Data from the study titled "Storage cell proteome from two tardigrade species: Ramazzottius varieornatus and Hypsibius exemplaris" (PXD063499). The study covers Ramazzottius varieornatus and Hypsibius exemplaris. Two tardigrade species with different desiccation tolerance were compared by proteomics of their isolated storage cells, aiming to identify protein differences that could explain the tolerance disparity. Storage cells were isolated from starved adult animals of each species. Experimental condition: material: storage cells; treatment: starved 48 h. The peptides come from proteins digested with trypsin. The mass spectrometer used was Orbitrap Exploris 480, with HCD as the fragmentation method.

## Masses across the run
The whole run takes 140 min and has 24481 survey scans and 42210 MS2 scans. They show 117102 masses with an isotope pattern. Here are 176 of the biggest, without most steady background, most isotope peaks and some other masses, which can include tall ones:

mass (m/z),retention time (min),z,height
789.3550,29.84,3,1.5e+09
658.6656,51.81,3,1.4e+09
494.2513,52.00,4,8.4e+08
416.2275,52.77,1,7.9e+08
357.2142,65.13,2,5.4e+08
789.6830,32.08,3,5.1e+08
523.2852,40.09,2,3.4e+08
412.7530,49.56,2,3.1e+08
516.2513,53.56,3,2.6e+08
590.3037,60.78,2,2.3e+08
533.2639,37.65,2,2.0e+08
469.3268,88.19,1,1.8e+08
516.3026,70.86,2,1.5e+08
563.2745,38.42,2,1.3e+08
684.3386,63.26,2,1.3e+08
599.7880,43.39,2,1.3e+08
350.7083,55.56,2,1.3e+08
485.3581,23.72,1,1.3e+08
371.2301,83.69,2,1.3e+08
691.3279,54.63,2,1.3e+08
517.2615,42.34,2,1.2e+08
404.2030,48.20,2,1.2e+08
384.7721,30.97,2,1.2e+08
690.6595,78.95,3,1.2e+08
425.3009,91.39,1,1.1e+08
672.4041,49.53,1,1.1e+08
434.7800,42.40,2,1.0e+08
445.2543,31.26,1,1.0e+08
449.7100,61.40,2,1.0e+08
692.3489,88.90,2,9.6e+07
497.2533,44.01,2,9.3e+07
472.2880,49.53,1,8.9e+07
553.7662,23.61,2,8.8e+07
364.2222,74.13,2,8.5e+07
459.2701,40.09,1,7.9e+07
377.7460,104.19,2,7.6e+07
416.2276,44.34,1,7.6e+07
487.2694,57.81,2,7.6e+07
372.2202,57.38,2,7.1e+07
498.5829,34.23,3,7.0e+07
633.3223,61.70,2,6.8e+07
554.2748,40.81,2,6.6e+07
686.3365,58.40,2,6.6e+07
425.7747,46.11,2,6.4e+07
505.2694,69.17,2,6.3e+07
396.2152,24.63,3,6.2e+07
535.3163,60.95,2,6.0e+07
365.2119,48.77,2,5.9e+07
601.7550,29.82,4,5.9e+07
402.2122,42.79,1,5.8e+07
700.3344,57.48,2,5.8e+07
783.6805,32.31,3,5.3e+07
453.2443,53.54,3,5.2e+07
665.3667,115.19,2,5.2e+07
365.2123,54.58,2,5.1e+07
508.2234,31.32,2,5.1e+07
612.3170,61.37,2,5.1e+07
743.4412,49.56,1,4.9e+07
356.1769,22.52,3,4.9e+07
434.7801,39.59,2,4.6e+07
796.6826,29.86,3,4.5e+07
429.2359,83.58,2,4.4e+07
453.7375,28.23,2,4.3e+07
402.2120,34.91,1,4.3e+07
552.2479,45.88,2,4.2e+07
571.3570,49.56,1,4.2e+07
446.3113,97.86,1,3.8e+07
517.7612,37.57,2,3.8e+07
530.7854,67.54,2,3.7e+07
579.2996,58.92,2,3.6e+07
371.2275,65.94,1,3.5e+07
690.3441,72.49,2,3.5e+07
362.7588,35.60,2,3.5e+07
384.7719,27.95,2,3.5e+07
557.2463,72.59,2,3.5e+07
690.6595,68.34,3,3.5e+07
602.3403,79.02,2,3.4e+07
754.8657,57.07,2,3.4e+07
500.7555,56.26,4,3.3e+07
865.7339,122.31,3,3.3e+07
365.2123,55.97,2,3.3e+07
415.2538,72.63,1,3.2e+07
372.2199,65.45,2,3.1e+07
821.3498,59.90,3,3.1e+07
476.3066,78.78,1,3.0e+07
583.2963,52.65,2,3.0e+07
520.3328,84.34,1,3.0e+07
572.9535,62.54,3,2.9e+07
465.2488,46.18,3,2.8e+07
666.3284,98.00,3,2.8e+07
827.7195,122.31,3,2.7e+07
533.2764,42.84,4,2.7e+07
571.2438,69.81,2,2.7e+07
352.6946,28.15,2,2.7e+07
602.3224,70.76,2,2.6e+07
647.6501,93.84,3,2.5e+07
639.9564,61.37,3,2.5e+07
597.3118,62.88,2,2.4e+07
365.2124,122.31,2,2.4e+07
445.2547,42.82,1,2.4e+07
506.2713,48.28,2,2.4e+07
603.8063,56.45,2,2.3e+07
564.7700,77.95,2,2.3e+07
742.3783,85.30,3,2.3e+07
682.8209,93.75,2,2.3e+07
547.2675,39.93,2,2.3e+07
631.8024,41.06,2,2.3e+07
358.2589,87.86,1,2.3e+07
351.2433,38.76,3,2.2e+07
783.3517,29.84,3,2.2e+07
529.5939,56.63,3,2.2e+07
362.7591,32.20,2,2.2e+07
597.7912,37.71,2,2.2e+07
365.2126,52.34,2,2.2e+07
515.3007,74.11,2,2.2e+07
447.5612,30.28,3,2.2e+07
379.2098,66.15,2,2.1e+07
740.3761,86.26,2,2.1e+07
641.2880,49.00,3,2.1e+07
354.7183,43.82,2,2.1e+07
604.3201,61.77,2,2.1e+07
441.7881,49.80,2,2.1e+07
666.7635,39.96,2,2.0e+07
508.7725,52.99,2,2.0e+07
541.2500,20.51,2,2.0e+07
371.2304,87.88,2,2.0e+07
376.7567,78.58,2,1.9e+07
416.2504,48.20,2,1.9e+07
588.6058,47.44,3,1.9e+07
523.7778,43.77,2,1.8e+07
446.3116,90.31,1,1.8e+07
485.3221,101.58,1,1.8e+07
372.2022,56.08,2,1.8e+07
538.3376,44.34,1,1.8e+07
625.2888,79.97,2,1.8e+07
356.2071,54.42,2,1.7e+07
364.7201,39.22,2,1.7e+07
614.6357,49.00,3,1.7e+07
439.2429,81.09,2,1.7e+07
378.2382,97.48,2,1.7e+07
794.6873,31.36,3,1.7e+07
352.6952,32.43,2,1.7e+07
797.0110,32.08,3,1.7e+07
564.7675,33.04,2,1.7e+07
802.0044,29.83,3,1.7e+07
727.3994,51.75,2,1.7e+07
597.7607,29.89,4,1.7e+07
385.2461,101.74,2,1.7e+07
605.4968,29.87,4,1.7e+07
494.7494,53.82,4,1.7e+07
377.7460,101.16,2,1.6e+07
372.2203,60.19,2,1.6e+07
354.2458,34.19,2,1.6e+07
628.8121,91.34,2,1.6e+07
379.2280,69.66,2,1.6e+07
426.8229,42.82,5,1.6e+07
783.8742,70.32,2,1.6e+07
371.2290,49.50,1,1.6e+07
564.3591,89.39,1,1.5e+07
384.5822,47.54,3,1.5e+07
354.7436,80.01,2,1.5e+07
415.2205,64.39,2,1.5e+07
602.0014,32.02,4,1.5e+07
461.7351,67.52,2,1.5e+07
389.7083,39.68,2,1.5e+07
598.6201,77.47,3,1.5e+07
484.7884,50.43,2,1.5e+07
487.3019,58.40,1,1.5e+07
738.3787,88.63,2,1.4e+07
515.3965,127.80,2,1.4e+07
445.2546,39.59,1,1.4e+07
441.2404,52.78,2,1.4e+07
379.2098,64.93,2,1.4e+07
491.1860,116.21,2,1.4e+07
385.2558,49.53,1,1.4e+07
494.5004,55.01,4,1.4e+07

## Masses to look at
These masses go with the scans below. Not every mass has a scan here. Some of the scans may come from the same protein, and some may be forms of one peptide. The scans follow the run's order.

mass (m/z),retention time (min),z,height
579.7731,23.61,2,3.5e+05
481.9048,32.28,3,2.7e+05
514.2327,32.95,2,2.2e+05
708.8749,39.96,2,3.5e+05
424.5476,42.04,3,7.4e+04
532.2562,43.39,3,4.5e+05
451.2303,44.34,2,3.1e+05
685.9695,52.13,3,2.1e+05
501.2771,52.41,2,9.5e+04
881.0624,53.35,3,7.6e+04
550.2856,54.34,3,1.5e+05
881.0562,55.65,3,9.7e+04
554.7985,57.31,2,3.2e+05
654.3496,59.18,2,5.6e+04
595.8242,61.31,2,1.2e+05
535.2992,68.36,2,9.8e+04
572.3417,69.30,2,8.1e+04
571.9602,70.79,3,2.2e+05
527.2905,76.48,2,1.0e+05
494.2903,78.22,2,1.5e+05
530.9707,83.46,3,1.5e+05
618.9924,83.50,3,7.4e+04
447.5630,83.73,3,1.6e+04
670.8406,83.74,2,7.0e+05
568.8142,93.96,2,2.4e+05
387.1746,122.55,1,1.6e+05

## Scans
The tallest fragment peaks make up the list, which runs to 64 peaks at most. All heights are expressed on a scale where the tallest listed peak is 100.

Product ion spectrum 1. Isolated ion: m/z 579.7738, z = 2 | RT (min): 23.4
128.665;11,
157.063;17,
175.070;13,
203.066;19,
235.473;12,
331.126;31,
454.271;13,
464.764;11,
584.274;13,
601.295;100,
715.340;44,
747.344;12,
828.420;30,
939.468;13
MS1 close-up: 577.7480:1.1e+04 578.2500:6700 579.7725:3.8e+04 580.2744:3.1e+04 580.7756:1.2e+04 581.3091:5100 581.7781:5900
Fragment ions: 601.295 -> y5, 715.340 -> y6, 828.420 -> y7, 203.066 -> b2, 331.126 -> b3, 584.274 -> y5-NH3, 939.468 -> y8-NH3, 175.070 -> a2
Proposed peptides:
#1 SDQLNPNNEK (0.90)
From: Uncharacterized protein (BV898_01481, A0A1W0XBL4)

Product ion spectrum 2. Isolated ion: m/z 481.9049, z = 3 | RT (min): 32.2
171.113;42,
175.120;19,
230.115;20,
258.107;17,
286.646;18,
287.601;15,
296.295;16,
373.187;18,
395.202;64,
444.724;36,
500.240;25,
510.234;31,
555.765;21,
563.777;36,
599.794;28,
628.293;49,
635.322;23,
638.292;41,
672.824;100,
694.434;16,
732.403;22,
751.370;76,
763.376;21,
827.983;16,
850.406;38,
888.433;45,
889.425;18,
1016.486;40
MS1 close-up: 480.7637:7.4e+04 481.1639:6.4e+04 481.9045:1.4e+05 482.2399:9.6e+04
Fragment ions: 175.120 -> y1, 395.202 -> y3, 510.234 -> y4, 638.292 -> y5, 751.370 -> y6, 888.433 -> y7, 444.724 -> y7++, 1016.486 -> y8, 672.824 -> y11++, 171.113 -> b2, 500.240 -> y8-NH3++, 563.777 -> y9-H2O++, 628.293 -> y10-H2O++, 230.115 -> internal EQ-CO, 258.107 -> internal EQ
Proposed peptides:
#1 VAEQQHLQDGYR (0.99)
From: Histidine triad nucleotide-binding protein 2, mitochondrial (BV898_07243, A0A1W0WTT5)

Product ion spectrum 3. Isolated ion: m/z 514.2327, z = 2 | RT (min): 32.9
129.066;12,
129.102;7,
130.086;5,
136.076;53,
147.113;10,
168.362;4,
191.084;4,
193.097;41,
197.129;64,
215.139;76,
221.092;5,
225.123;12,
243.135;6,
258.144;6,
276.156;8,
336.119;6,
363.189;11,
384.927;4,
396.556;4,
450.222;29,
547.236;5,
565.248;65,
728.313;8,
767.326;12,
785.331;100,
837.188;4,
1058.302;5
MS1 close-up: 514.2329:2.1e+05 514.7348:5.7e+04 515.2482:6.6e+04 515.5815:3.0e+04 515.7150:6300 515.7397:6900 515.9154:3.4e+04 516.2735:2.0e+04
Fragment ions: 147.113 -> y1, 276.156 -> y2, 363.189 -> y3, 450.222 -> y4, 565.248 -> y5, 728.313 -> y6, 785.331 -> y7, 243.135 -> b2, 129.102 -> y1-H2O, 130.086 -> y1-NH3, 258.144 -> y2-H2O, 547.236 -> y5-H2O, 767.326 -> y7-H2O, 225.123 -> b2-H2O, 215.139 -> a2, 193.097 -> internal GY-CO, 221.092 -> internal GY, 336.119 -> internal GYD, 136.076 -> imm. Y
Proposed peptides:
#1 EIGYDSSEK (0.99)
From: S-adenosylmethionine synthase (BV898_13930, A0A1W0W9D3)

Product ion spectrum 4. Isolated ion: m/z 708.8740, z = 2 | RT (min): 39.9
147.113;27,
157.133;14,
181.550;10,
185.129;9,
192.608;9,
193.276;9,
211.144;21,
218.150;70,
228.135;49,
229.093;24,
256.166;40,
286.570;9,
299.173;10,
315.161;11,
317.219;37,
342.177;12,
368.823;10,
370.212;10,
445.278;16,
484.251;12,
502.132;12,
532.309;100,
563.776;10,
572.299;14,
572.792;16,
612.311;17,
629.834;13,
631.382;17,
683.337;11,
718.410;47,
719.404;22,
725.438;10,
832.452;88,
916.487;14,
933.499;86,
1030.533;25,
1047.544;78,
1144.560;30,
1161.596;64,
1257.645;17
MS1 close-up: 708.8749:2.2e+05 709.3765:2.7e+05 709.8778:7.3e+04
Fragment ions: 147.113 -> y1, 218.150 -> y2, 317.219 -> y3, 445.278 -> y4, 532.309 -> y5, 631.382 -> y6, 718.410 -> y7, 832.452 -> y8, 933.499 -> y9, 1047.544 -> y10, 1161.596 -> y11, 256.166 -> b3, 370.212 -> b4, 484.251 -> b5, 1144.560 -> y11-NH3, 1257.645 -> y12-NH3, 157.133 -> internal AL-CO, 185.129 -> internal AL, 228.135 -> internal LN, 229.093 -> internal NN, 299.173 -> internal ALN, 342.177 -> internal LNN
Proposed peptides:
#1 AALNNTNSVSQVAK (0.99)
From: High mobility group protein DSP1 (BV898_13829, A0A1W0W9H4)

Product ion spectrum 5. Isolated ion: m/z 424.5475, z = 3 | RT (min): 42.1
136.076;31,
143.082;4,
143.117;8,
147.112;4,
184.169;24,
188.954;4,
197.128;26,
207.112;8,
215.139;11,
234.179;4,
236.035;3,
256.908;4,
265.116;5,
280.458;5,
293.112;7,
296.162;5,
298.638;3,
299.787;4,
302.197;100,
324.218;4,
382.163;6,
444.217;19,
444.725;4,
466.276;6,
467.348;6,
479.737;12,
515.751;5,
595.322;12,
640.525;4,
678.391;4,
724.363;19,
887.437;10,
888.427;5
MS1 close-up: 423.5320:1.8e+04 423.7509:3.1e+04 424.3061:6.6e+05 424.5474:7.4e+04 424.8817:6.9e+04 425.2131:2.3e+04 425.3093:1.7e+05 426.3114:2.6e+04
Fragment ions: 147.112 -> y1, 466.276 -> y3, 595.322 -> y4, 724.363 -> y5, 887.437 -> y6, 444.217 -> y6++, 479.737 -> y7++, 296.162 -> b3-H2O, 215.139 -> a2, 136.076 -> imm. Y
Proposed peptides:
#1 EIAAYEEYRK (0.99)
From: ethanolamine-phosphate cytidylyltransferase (BV898_18001, A0A9X6NIL4)

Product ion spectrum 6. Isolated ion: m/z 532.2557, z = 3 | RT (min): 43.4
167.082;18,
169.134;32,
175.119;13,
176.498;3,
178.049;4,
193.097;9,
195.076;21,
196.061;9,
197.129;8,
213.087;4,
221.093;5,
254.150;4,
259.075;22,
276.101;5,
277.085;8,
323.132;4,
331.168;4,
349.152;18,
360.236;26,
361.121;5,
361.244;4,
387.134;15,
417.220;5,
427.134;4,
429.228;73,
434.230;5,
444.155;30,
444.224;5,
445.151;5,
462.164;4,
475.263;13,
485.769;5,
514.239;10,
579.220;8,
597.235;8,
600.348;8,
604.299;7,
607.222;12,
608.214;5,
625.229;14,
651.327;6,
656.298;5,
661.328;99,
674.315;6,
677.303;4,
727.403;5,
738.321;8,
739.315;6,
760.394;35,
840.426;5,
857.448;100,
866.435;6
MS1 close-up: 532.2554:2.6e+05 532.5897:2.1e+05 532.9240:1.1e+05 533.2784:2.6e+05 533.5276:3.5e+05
Fragment ions: 175.119 -> y1, 360.236 -> y3, 475.263 -> y4, 661.328 -> y6, 331.168 -> y6++, 760.394 -> y7, 857.448 -> y8, 429.228 -> y8++, 485.769 -> y9++, 277.085 -> b2, 462.164 -> b4, 625.229 -> b5, 840.426 -> y8-NH3, 651.327 -> y12-NH3++, 213.087 -> b2-CH4SO, 259.075 -> b2-H2O, 387.134 -> b3-H2O, 444.155 -> b4-H2O, 607.222 -> b5-H2O, 674.315 -> b6-CH4SO, 597.235 -> a5, 169.134 -> internal PV-CO, 193.097 -> internal GY-CO, 197.129 -> internal PV, 221.093 -> internal GY, 254.150 -> internal PVG, 276.101 -> internal M[+15.9949]Q, 349.152 -> internal QGY
Proposed peptides:
#1 EM[+15.9949]QGYIPVGEDGKR (0.99)
From: High mobility group protein DSP1 (BV898_13829, A0A1W0W9H4)

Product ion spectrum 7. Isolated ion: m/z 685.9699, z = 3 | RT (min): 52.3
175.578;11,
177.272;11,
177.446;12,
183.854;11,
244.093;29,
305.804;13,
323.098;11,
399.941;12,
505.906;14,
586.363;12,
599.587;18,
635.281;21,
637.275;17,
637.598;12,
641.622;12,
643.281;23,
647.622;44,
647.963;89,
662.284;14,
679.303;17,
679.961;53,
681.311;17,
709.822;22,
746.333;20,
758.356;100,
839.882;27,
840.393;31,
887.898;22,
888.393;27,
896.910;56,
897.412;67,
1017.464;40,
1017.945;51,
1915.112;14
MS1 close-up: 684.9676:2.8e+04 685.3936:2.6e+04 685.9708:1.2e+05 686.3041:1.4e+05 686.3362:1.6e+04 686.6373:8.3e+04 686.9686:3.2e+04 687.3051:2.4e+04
Fragment ions: none made
Proposed peptides: unidentified

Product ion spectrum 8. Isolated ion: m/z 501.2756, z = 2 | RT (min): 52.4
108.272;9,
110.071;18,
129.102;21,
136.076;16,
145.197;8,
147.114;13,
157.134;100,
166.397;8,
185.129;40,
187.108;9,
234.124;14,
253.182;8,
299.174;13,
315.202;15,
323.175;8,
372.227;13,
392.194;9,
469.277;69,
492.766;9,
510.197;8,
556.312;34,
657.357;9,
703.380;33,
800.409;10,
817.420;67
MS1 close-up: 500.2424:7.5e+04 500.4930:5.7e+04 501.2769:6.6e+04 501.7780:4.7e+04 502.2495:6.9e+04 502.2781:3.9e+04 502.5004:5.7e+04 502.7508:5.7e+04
Fragment ions: 147.114 -> y1, 315.202 -> y3, 372.227 -> y4, 469.277 -> y5, 556.312 -> y6, 703.380 -> y7, 817.420 -> y8, 185.129 -> b2, 299.174 -> b3, 129.102 -> y1-H2O, 800.409 -> y8-NH3, 157.134 -> a2, 492.766 -> prec-NH3++, 323.175 -> internal PGPA
Proposed peptides:
#1 AINFSPGPAK (0.99)
From: Phosphoserine aminotransferase (RvY_02228-1, A0A1D1UTL1, Ramazzottius varieornatus)

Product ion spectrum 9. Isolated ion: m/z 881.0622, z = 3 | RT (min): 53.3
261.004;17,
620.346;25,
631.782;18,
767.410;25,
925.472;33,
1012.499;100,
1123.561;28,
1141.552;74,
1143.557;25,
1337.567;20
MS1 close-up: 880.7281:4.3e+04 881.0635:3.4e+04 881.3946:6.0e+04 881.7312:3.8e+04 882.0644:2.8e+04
Fragment ions: 620.346 -> y6, 767.410 -> y7, 925.472 -> y9, 1012.499 -> y10, 1141.552 -> y11, 1337.567 -> b15, 1123.561 -> y11-H2O
Proposed peptides:
#1 NGGQTNGHAAAAGDDYESGTFTSGSLR (0.60)
#2 other (0.40)
From: S-adenosylmethionine synthase (BV898_13930, A0A1W0W9D3), if the peptide is right

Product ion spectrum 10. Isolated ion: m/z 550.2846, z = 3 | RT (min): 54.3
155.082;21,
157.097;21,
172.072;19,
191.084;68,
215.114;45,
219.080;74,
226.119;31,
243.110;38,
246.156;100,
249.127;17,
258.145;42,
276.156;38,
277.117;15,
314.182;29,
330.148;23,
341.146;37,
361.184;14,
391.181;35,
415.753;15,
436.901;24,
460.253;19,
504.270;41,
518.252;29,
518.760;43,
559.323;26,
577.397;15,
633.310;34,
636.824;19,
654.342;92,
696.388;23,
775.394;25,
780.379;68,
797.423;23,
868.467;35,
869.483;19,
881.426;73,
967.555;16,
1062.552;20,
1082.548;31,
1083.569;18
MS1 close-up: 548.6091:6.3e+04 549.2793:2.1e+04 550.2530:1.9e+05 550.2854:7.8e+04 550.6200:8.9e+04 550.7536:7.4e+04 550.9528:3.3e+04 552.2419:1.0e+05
Fragment ions: 246.156 -> y2, 361.184 -> y3, 460.253 -> y4, 559.323 -> y5, 696.388 -> y6, 797.423 -> y7, 868.467 -> y8, 654.342 -> y12++, 775.394 -> y16++, 157.097 -> b2, 172.072 -> internal GGG, 226.119 -> internal GAP, 243.110 -> internal GGGA, 341.146 -> internal PQD
Proposed peptides:
#1 VGGGAPQDVATHVVDAR (0.99)
From: La-related protein (BV898_03592, A0A1W0X4P0)
Likely interfering peptide: M[+15.9949]ATFEIDEK/2 at m/z 550.25, with 219.080 -> b2, 276.156 -> y2, 391.181 -> y3, 504.270 -> y4, 633.310 -> y5, 780.379 -> y6, 881.426 -> y7

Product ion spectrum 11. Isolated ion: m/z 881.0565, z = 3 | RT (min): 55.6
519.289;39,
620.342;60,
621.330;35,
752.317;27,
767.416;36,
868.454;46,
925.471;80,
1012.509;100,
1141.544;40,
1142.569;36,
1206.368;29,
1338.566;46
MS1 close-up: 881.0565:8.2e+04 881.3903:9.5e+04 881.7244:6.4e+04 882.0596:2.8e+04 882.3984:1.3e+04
Fragment ions: 519.289 -> y5, 620.342 -> y6, 767.416 -> y7, 868.454 -> y8, 925.471 -> y9, 1012.509 -> y10, 1141.544 -> y11
Proposed peptides:
#1 NGGQTNGHAAAAGDDYESGTFTSGSLR (0.90)
From: S-adenosylmethionine synthase (BV898_13930, A0A1W0W9D3)

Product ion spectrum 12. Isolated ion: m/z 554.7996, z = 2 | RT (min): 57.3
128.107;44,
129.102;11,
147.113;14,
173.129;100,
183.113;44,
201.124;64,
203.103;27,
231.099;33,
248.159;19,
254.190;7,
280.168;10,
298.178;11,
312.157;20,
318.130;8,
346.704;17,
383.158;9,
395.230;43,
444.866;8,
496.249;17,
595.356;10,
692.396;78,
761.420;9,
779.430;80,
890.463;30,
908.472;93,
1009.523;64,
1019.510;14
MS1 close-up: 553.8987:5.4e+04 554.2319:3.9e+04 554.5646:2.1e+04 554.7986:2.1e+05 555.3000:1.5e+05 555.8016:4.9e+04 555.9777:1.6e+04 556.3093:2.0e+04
Fragment ions: 147.113 -> y1, 248.159 -> y2, 395.230 -> y3, 595.356 -> y5, 298.178 -> y5++, 692.396 -> y6, 346.704 -> y6++, 779.430 -> y7, 908.472 -> y8, 1009.523 -> y9, 201.124 -> b2, 129.102 -> y1-H2O, 761.420 -> y7-H2O, 890.463 -> y8-H2O, 183.113 -> b2-H2O, 312.157 -> b3-H2O, 496.249 -> b5-H2O, 173.129 -> a2, 203.103 -> internal TE-CO, 231.099 -> internal TE, 318.130 -> internal TES
Proposed peptides:
#1 VTESPSIFTK (0.99)
From: Histidine triad nucleotide-binding protein 2, mitochondrial (BV898_07243, A0A1W0WTT5)

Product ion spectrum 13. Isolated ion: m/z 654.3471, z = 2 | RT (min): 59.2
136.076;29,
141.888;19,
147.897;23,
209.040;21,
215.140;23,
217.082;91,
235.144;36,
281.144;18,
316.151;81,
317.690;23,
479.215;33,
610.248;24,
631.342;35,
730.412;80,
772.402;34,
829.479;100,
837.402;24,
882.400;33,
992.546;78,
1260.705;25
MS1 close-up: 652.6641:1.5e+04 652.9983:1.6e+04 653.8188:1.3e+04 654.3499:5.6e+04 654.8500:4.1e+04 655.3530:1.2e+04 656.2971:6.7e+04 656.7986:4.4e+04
Fragment ions: 631.342 -> y5, 730.412 -> y6, 829.479 -> y7, 992.546 -> y8, 217.082 -> b2, 316.151 -> b3, 479.215 -> b4, 136.076 -> imm. Y
Proposed peptides:
#1 TDVYVVEQQVK (0.99)
From: Uncharacterized protein (BV898_18301, A0A9X6NH40)

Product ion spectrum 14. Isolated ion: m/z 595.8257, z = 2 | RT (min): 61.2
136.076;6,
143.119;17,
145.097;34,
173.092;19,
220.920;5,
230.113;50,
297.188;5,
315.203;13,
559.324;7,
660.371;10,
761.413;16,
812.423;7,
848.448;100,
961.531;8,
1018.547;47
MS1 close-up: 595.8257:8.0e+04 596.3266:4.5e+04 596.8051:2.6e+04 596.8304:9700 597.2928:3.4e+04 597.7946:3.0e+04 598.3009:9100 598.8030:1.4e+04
Fragment ions: 559.324 -> y5, 660.371 -> y6, 761.413 -> y7, 848.448 -> y8, 961.531 -> y9, 1018.547 -> y10, 173.092 -> b2, 230.113 -> b3, 145.097 -> a2
Proposed peptides:
#1 TAGISTTDLVGR (0.99)
From: ethanolamine-phosphate cytidylyltransferase (BV898_18001, A0A9X6NIL4)

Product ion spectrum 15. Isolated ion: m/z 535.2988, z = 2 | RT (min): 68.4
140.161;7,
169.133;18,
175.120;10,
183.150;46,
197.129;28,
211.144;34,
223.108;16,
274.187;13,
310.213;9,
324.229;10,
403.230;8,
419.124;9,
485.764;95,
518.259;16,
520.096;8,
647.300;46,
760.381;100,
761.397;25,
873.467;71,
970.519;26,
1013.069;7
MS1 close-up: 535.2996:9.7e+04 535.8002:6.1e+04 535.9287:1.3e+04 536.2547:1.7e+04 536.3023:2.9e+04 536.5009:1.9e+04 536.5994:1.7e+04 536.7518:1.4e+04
Fragment ions: 175.120 -> y1, 274.187 -> y2, 403.230 -> y3, 518.259 -> y4, 647.300 -> y5, 760.381 -> y6, 873.467 -> y7, 970.519 -> y8, 485.764 -> y8++, 197.129 -> b2, 310.213 -> b3, 169.133 -> a2, 183.150 -> internal PL-CO, 211.144 -> internal PL, 324.229 -> internal PLL
Proposed peptides:
#1 VPLLEDEVR (0.99)
From: ATPase ASNA1 homolog (BV898_03323, A0A1W0X6E0)

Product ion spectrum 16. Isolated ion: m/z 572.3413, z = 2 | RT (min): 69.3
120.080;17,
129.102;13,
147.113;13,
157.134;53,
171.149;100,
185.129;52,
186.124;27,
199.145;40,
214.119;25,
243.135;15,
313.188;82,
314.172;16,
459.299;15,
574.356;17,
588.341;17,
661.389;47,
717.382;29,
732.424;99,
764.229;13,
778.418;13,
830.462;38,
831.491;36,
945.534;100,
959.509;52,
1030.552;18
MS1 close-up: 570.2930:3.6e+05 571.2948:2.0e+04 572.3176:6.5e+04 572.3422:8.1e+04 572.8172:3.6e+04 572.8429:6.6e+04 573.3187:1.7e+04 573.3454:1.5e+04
Fragment ions: 147.113 -> y1, 574.356 -> y6, 661.389 -> y7, 732.424 -> y8, 831.491 -> y9, 945.534 -> y10, 199.145 -> b2, 313.188 -> b3, 129.102 -> y1-H2O, 171.149 -> a2, 186.124 -> internal VN-CO, 214.119 -> internal VN
Proposed peptides:
#1 VVNVASGLGSLK (0.99)
From: carbonyl reductase (NADPH) (BV898_11976, A0A1W0WEX6)
Likely interfering peptide: LAELEEALQK/2 at m/z 572.32, with 185.129 -> b2, 314.172 -> b3, 717.382 -> y6, 830.462 -> y7, 959.509 -> y8

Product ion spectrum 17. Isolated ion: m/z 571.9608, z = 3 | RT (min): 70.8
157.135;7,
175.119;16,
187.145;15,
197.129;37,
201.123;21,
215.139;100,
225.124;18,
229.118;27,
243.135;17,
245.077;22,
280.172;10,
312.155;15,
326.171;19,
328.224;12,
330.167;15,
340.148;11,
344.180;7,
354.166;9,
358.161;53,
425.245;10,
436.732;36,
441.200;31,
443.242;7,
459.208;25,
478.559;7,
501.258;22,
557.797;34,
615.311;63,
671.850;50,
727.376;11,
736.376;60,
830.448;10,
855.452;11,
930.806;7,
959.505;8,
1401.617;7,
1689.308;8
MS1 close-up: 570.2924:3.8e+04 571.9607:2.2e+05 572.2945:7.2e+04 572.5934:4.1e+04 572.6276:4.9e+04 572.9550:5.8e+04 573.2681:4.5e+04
Fragment ions: 175.119 -> y1, 280.172 -> y4++, 436.732 -> y7++, 501.258 -> y8++, 557.797 -> y9++, 615.311 -> y10++, 671.850 -> y11++, 736.376 -> y12++, 243.135 -> b2, 727.376 -> y12-H2O++, 225.124 -> b2-H2O, 354.166 -> b3-H2O, 215.139 -> a2, 344.180 -> a3, 201.123 -> internal ID-CO, 229.118 -> internal ID, 340.148 -> internal EID-H2O, 358.161 -> internal EID
Proposed peptides:
#1 EIEIDIEPTDRVER (0.99)
From: Ubiquitin-like protein NEDD8 (BV898_12613, A0A1W0WD95)

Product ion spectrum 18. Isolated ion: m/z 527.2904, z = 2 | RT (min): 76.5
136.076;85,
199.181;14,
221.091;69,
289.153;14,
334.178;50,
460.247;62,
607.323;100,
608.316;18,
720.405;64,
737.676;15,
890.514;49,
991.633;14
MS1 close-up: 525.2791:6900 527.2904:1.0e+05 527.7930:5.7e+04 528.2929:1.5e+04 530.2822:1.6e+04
Fragment ions: 460.247 -> y5, 607.323 -> y6, 720.405 -> y7, 890.514 -> y9, 221.091 -> b2, 334.178 -> b3, 136.076 -> imm. Y
Proposed peptides:
#1 YGLLFGGAQK (0.99)
From: Phosphoserine aminotransferase (RvY_02228-1, A0A1D1UTL1, Ramazzottius varieornatus)

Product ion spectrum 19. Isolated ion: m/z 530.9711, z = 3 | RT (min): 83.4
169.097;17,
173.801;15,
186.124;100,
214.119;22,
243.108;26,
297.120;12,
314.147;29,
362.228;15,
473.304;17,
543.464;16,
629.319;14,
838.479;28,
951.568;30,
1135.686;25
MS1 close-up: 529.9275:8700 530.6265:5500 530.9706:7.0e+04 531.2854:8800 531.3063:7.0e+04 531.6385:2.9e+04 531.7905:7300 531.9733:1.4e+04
Fragment ions: 473.304 -> y5, 362.228 -> y7++, 838.479 -> y8, 951.568 -> y9, 1135.686 -> y11, 214.119 -> b2, 186.124 -> a2, 243.108 -> internal NQ, 314.147 -> internal NQA
Proposed peptides:
#1 NVNQALLDLHAIAAK (0.90)
From: Ferritin (BV898_17298, A0A9X6NM07)

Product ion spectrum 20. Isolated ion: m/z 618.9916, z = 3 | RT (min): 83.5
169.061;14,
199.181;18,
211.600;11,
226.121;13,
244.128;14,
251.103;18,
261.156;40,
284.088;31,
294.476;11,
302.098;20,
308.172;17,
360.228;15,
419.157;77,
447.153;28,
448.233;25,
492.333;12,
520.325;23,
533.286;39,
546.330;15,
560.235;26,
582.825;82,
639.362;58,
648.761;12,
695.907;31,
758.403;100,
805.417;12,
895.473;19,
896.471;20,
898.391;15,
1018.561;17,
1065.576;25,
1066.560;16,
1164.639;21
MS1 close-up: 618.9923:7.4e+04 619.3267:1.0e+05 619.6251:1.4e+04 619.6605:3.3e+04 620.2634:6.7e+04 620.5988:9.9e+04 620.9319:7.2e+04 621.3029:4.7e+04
Fragment ions: 261.156 -> y2, 360.228 -> y3, 546.330 -> y5, 758.403 -> y7, 895.473 -> y8, 448.233 -> y8++, 1065.576 -> y10, 533.286 -> y10++, 1164.639 -> y11, 582.825 -> y11++, 639.362 -> y12++, 695.907 -> y13++, 302.098 -> b3, 244.128 -> y2-NH3, 169.061 -> b2-H2O, 284.088 -> b3-H2O, 447.153 -> b4-H2O, 560.235 -> b5-H2O, 308.172 -> internal GLH, 896.471 -> y8 isotope
Proposed peptides:
#1 EGDYLIVGLHPDSVVNK (0.99)
From: ethanolamine-phosphate cytidylyltransferase (BV898_18001, A0A9X6NIL4)

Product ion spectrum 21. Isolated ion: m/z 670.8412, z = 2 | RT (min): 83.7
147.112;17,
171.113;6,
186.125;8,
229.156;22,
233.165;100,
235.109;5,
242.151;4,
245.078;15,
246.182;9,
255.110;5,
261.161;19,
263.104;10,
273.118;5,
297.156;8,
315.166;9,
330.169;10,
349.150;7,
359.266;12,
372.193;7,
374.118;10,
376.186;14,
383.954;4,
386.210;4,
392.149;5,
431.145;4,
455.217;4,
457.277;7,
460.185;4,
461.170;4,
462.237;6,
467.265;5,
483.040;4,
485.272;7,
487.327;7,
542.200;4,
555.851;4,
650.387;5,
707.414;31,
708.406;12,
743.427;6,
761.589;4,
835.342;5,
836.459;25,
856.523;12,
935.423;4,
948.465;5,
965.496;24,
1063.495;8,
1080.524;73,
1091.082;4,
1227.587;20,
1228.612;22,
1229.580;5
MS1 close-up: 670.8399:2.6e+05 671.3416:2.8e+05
Fragment ions: 147.112 -> y1, 246.182 -> y2, 359.266 -> y3, 487.327 -> y4, 650.387 -> y5, 707.414 -> y6, 836.459 -> y7, 965.496 -> y8, 1080.524 -> y9, 1227.587 -> y10, 261.161 -> b2, 376.186 -> b3, 229.156 -> y2-NH3, 948.465 -> y8-NH3, 1063.495 -> y9-NH3, 233.165 -> a2, 235.109 -> internal FD-CO, 242.151 -> internal QL, 245.078 -> internal DE, 263.104 -> internal FD, 349.150 -> internal GYQ, 374.118 -> internal DEE, 392.149 -> internal FDE, 431.145 -> internal DEEG, 462.237 -> internal GYQL
Proposed peptides:
#1 LFDEEGYQLVK (0.99)
From: Translocon-associated protein subunit delta (BV898_03601, A0A1W0X4K7)

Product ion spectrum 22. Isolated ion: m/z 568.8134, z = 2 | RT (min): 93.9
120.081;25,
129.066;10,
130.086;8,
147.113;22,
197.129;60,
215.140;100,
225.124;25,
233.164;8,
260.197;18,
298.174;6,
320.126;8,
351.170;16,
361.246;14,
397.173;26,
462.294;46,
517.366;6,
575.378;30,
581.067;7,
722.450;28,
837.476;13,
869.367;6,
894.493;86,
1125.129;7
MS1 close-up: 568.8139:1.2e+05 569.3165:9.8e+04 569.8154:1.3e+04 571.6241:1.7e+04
Fragment ions: 147.113 -> y1, 260.197 -> y2, 361.246 -> y3, 462.294 -> y4, 575.378 -> y5, 722.450 -> y6, 837.476 -> y7, 894.493 -> y8, 130.086 -> y1-NH3, 225.124 -> b2-H2O, 397.173 -> b4-H2O, 215.140 -> a2, 320.126 -> internal GDF, 120.081 -> imm. F
Proposed peptides:
#1 EIGDFITTLK (0.99)
From: Ferritin (BV898_17298, A0A9X6NM07)

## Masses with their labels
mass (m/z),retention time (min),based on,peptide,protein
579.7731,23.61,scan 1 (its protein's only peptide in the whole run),SDQLNPNNEK,Uncharacterized protein (A0A1W0XBL4) (rests on one peptide)
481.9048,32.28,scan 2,VAEQQHLQDGYR,"Histidine triad nucleotide-binding protein 2, mitochondrial (A0A1W0WTT5)"
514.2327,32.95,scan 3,EIGYDSSEK,S-adenosylmethionine synthase (A0A1W0W9D3)
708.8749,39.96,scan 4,AALNNTNSVSQVAK,High mobility group protein DSP1 (A0A1W0W9H4)
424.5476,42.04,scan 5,EIAAYEEYRK,ethanolamine-phosphate cytidylyltransferase (A0A9X6NIL4)
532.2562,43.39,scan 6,EM[+15.9949]QGYIPVGEDGKR,High mobility group protein DSP1 (A0A1W0W9H4)
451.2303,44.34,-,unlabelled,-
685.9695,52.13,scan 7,unlabelled,-
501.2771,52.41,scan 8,AINFSPGPAK,Phosphoserine aminotransferase (A0A1D1UTL1)
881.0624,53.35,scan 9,NGGQTNGHAAAAGDDYESGTFTSGSLR (uncertain),"S-adenosylmethionine synthase (A0A1W0W9D3), if the peptide is right"
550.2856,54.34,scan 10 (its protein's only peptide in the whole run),VGGGAPQDVATHVVDAR,La-related protein (A0A1W0X4P0) (rests on one peptide)
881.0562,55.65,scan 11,NGGQTNGHAAAAGDDYESGTFTSGSLR,S-adenosylmethionine synthase (A0A1W0W9D3)
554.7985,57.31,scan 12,VTESPSIFTK,"Histidine triad nucleotide-binding protein 2, mitochondrial (A0A1W0WTT5)"
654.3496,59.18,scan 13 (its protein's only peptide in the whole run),TDVYVVEQQVK,Uncharacterized protein (A0A9X6NH40) (rests on one peptide)
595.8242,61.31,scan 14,TAGISTTDLVGR,ethanolamine-phosphate cytidylyltransferase (A0A9X6NIL4)
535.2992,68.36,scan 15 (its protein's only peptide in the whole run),VPLLEDEVR,ATPase ASNA1 homolog (A0A1W0X6E0) (rests on one peptide)
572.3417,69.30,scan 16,VVNVASGLGSLK,carbonyl reductase (NADPH) (A0A1W0WEX6)
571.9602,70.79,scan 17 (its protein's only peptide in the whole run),EIEIDIEPTDRVER,Ubiquitin-like protein NEDD8 (A0A1W0WD95) (rests on one peptide)
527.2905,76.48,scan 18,YGLLFGGAQK,Phosphoserine aminotransferase (A0A1D1UTL1)
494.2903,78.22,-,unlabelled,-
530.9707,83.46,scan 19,NVNQALLDLHAIAAK,Ferritin (A0A9X6NM07)
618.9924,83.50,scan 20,EGDYLIVGLHPDSVVNK,ethanolamine-phosphate cytidylyltransferase (A0A9X6NIL4)
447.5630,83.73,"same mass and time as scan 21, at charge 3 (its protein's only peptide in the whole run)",LFDEEGYQLVK,Translocon-associated protein subunit delta (A0A1W0X4K7) (rests on one peptide)
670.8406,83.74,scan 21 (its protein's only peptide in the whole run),LFDEEGYQLVK,Translocon-associated protein subunit delta (A0A1W0X4K7) (rests on one peptide)
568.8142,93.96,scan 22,EIGDFITTLK,Ferritin (A0A9X6NM07)
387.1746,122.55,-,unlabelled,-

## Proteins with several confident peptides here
- Scans 2 and 12: 2 peptides of Histidine triad nucleotide-binding protein 2, mitochondrial (BV898_07243, A0A1W0WTT5). These scans cover residues 103-112 and 175-186 of its 217 residues.
- Scans 3 and 11: 2 peptides of S-adenosylmethionine synthase (BV898_13930, A0A1W0W9D3). These scans cover residues 429-455 and 536-544 of its 842 residues. Scan 9 may belong here too.
- Scans 4 and 6: 2 peptides of High mobility group protein DSP1 (BV898_13829, A0A1W0W9H4). These scans cover residues 98-111 and 141-154 of its 224 residues.
- Scans 5, 14 and 20: 3 peptides of ethanolamine-phosphate cytidylyltransferase (BV898_18001, A0A9X6NIL4). These scans cover residues 150-161, 241-257 and 367-376 of its 386 residues.
- Scans 8 and 18: 2 peptides of Phosphoserine aminotransferase (RvY_02228-1, A0A1D1UTL1, Ramazzottius varieornatus). These scans cover residues 23-32 and 205-214 of its 388 residues.
- Scans 19 and 22: 2 peptides of Ferritin (BV898_17298, A0A9X6NM07). These scans cover residues 111-125 and 149-158 of its 176 residues.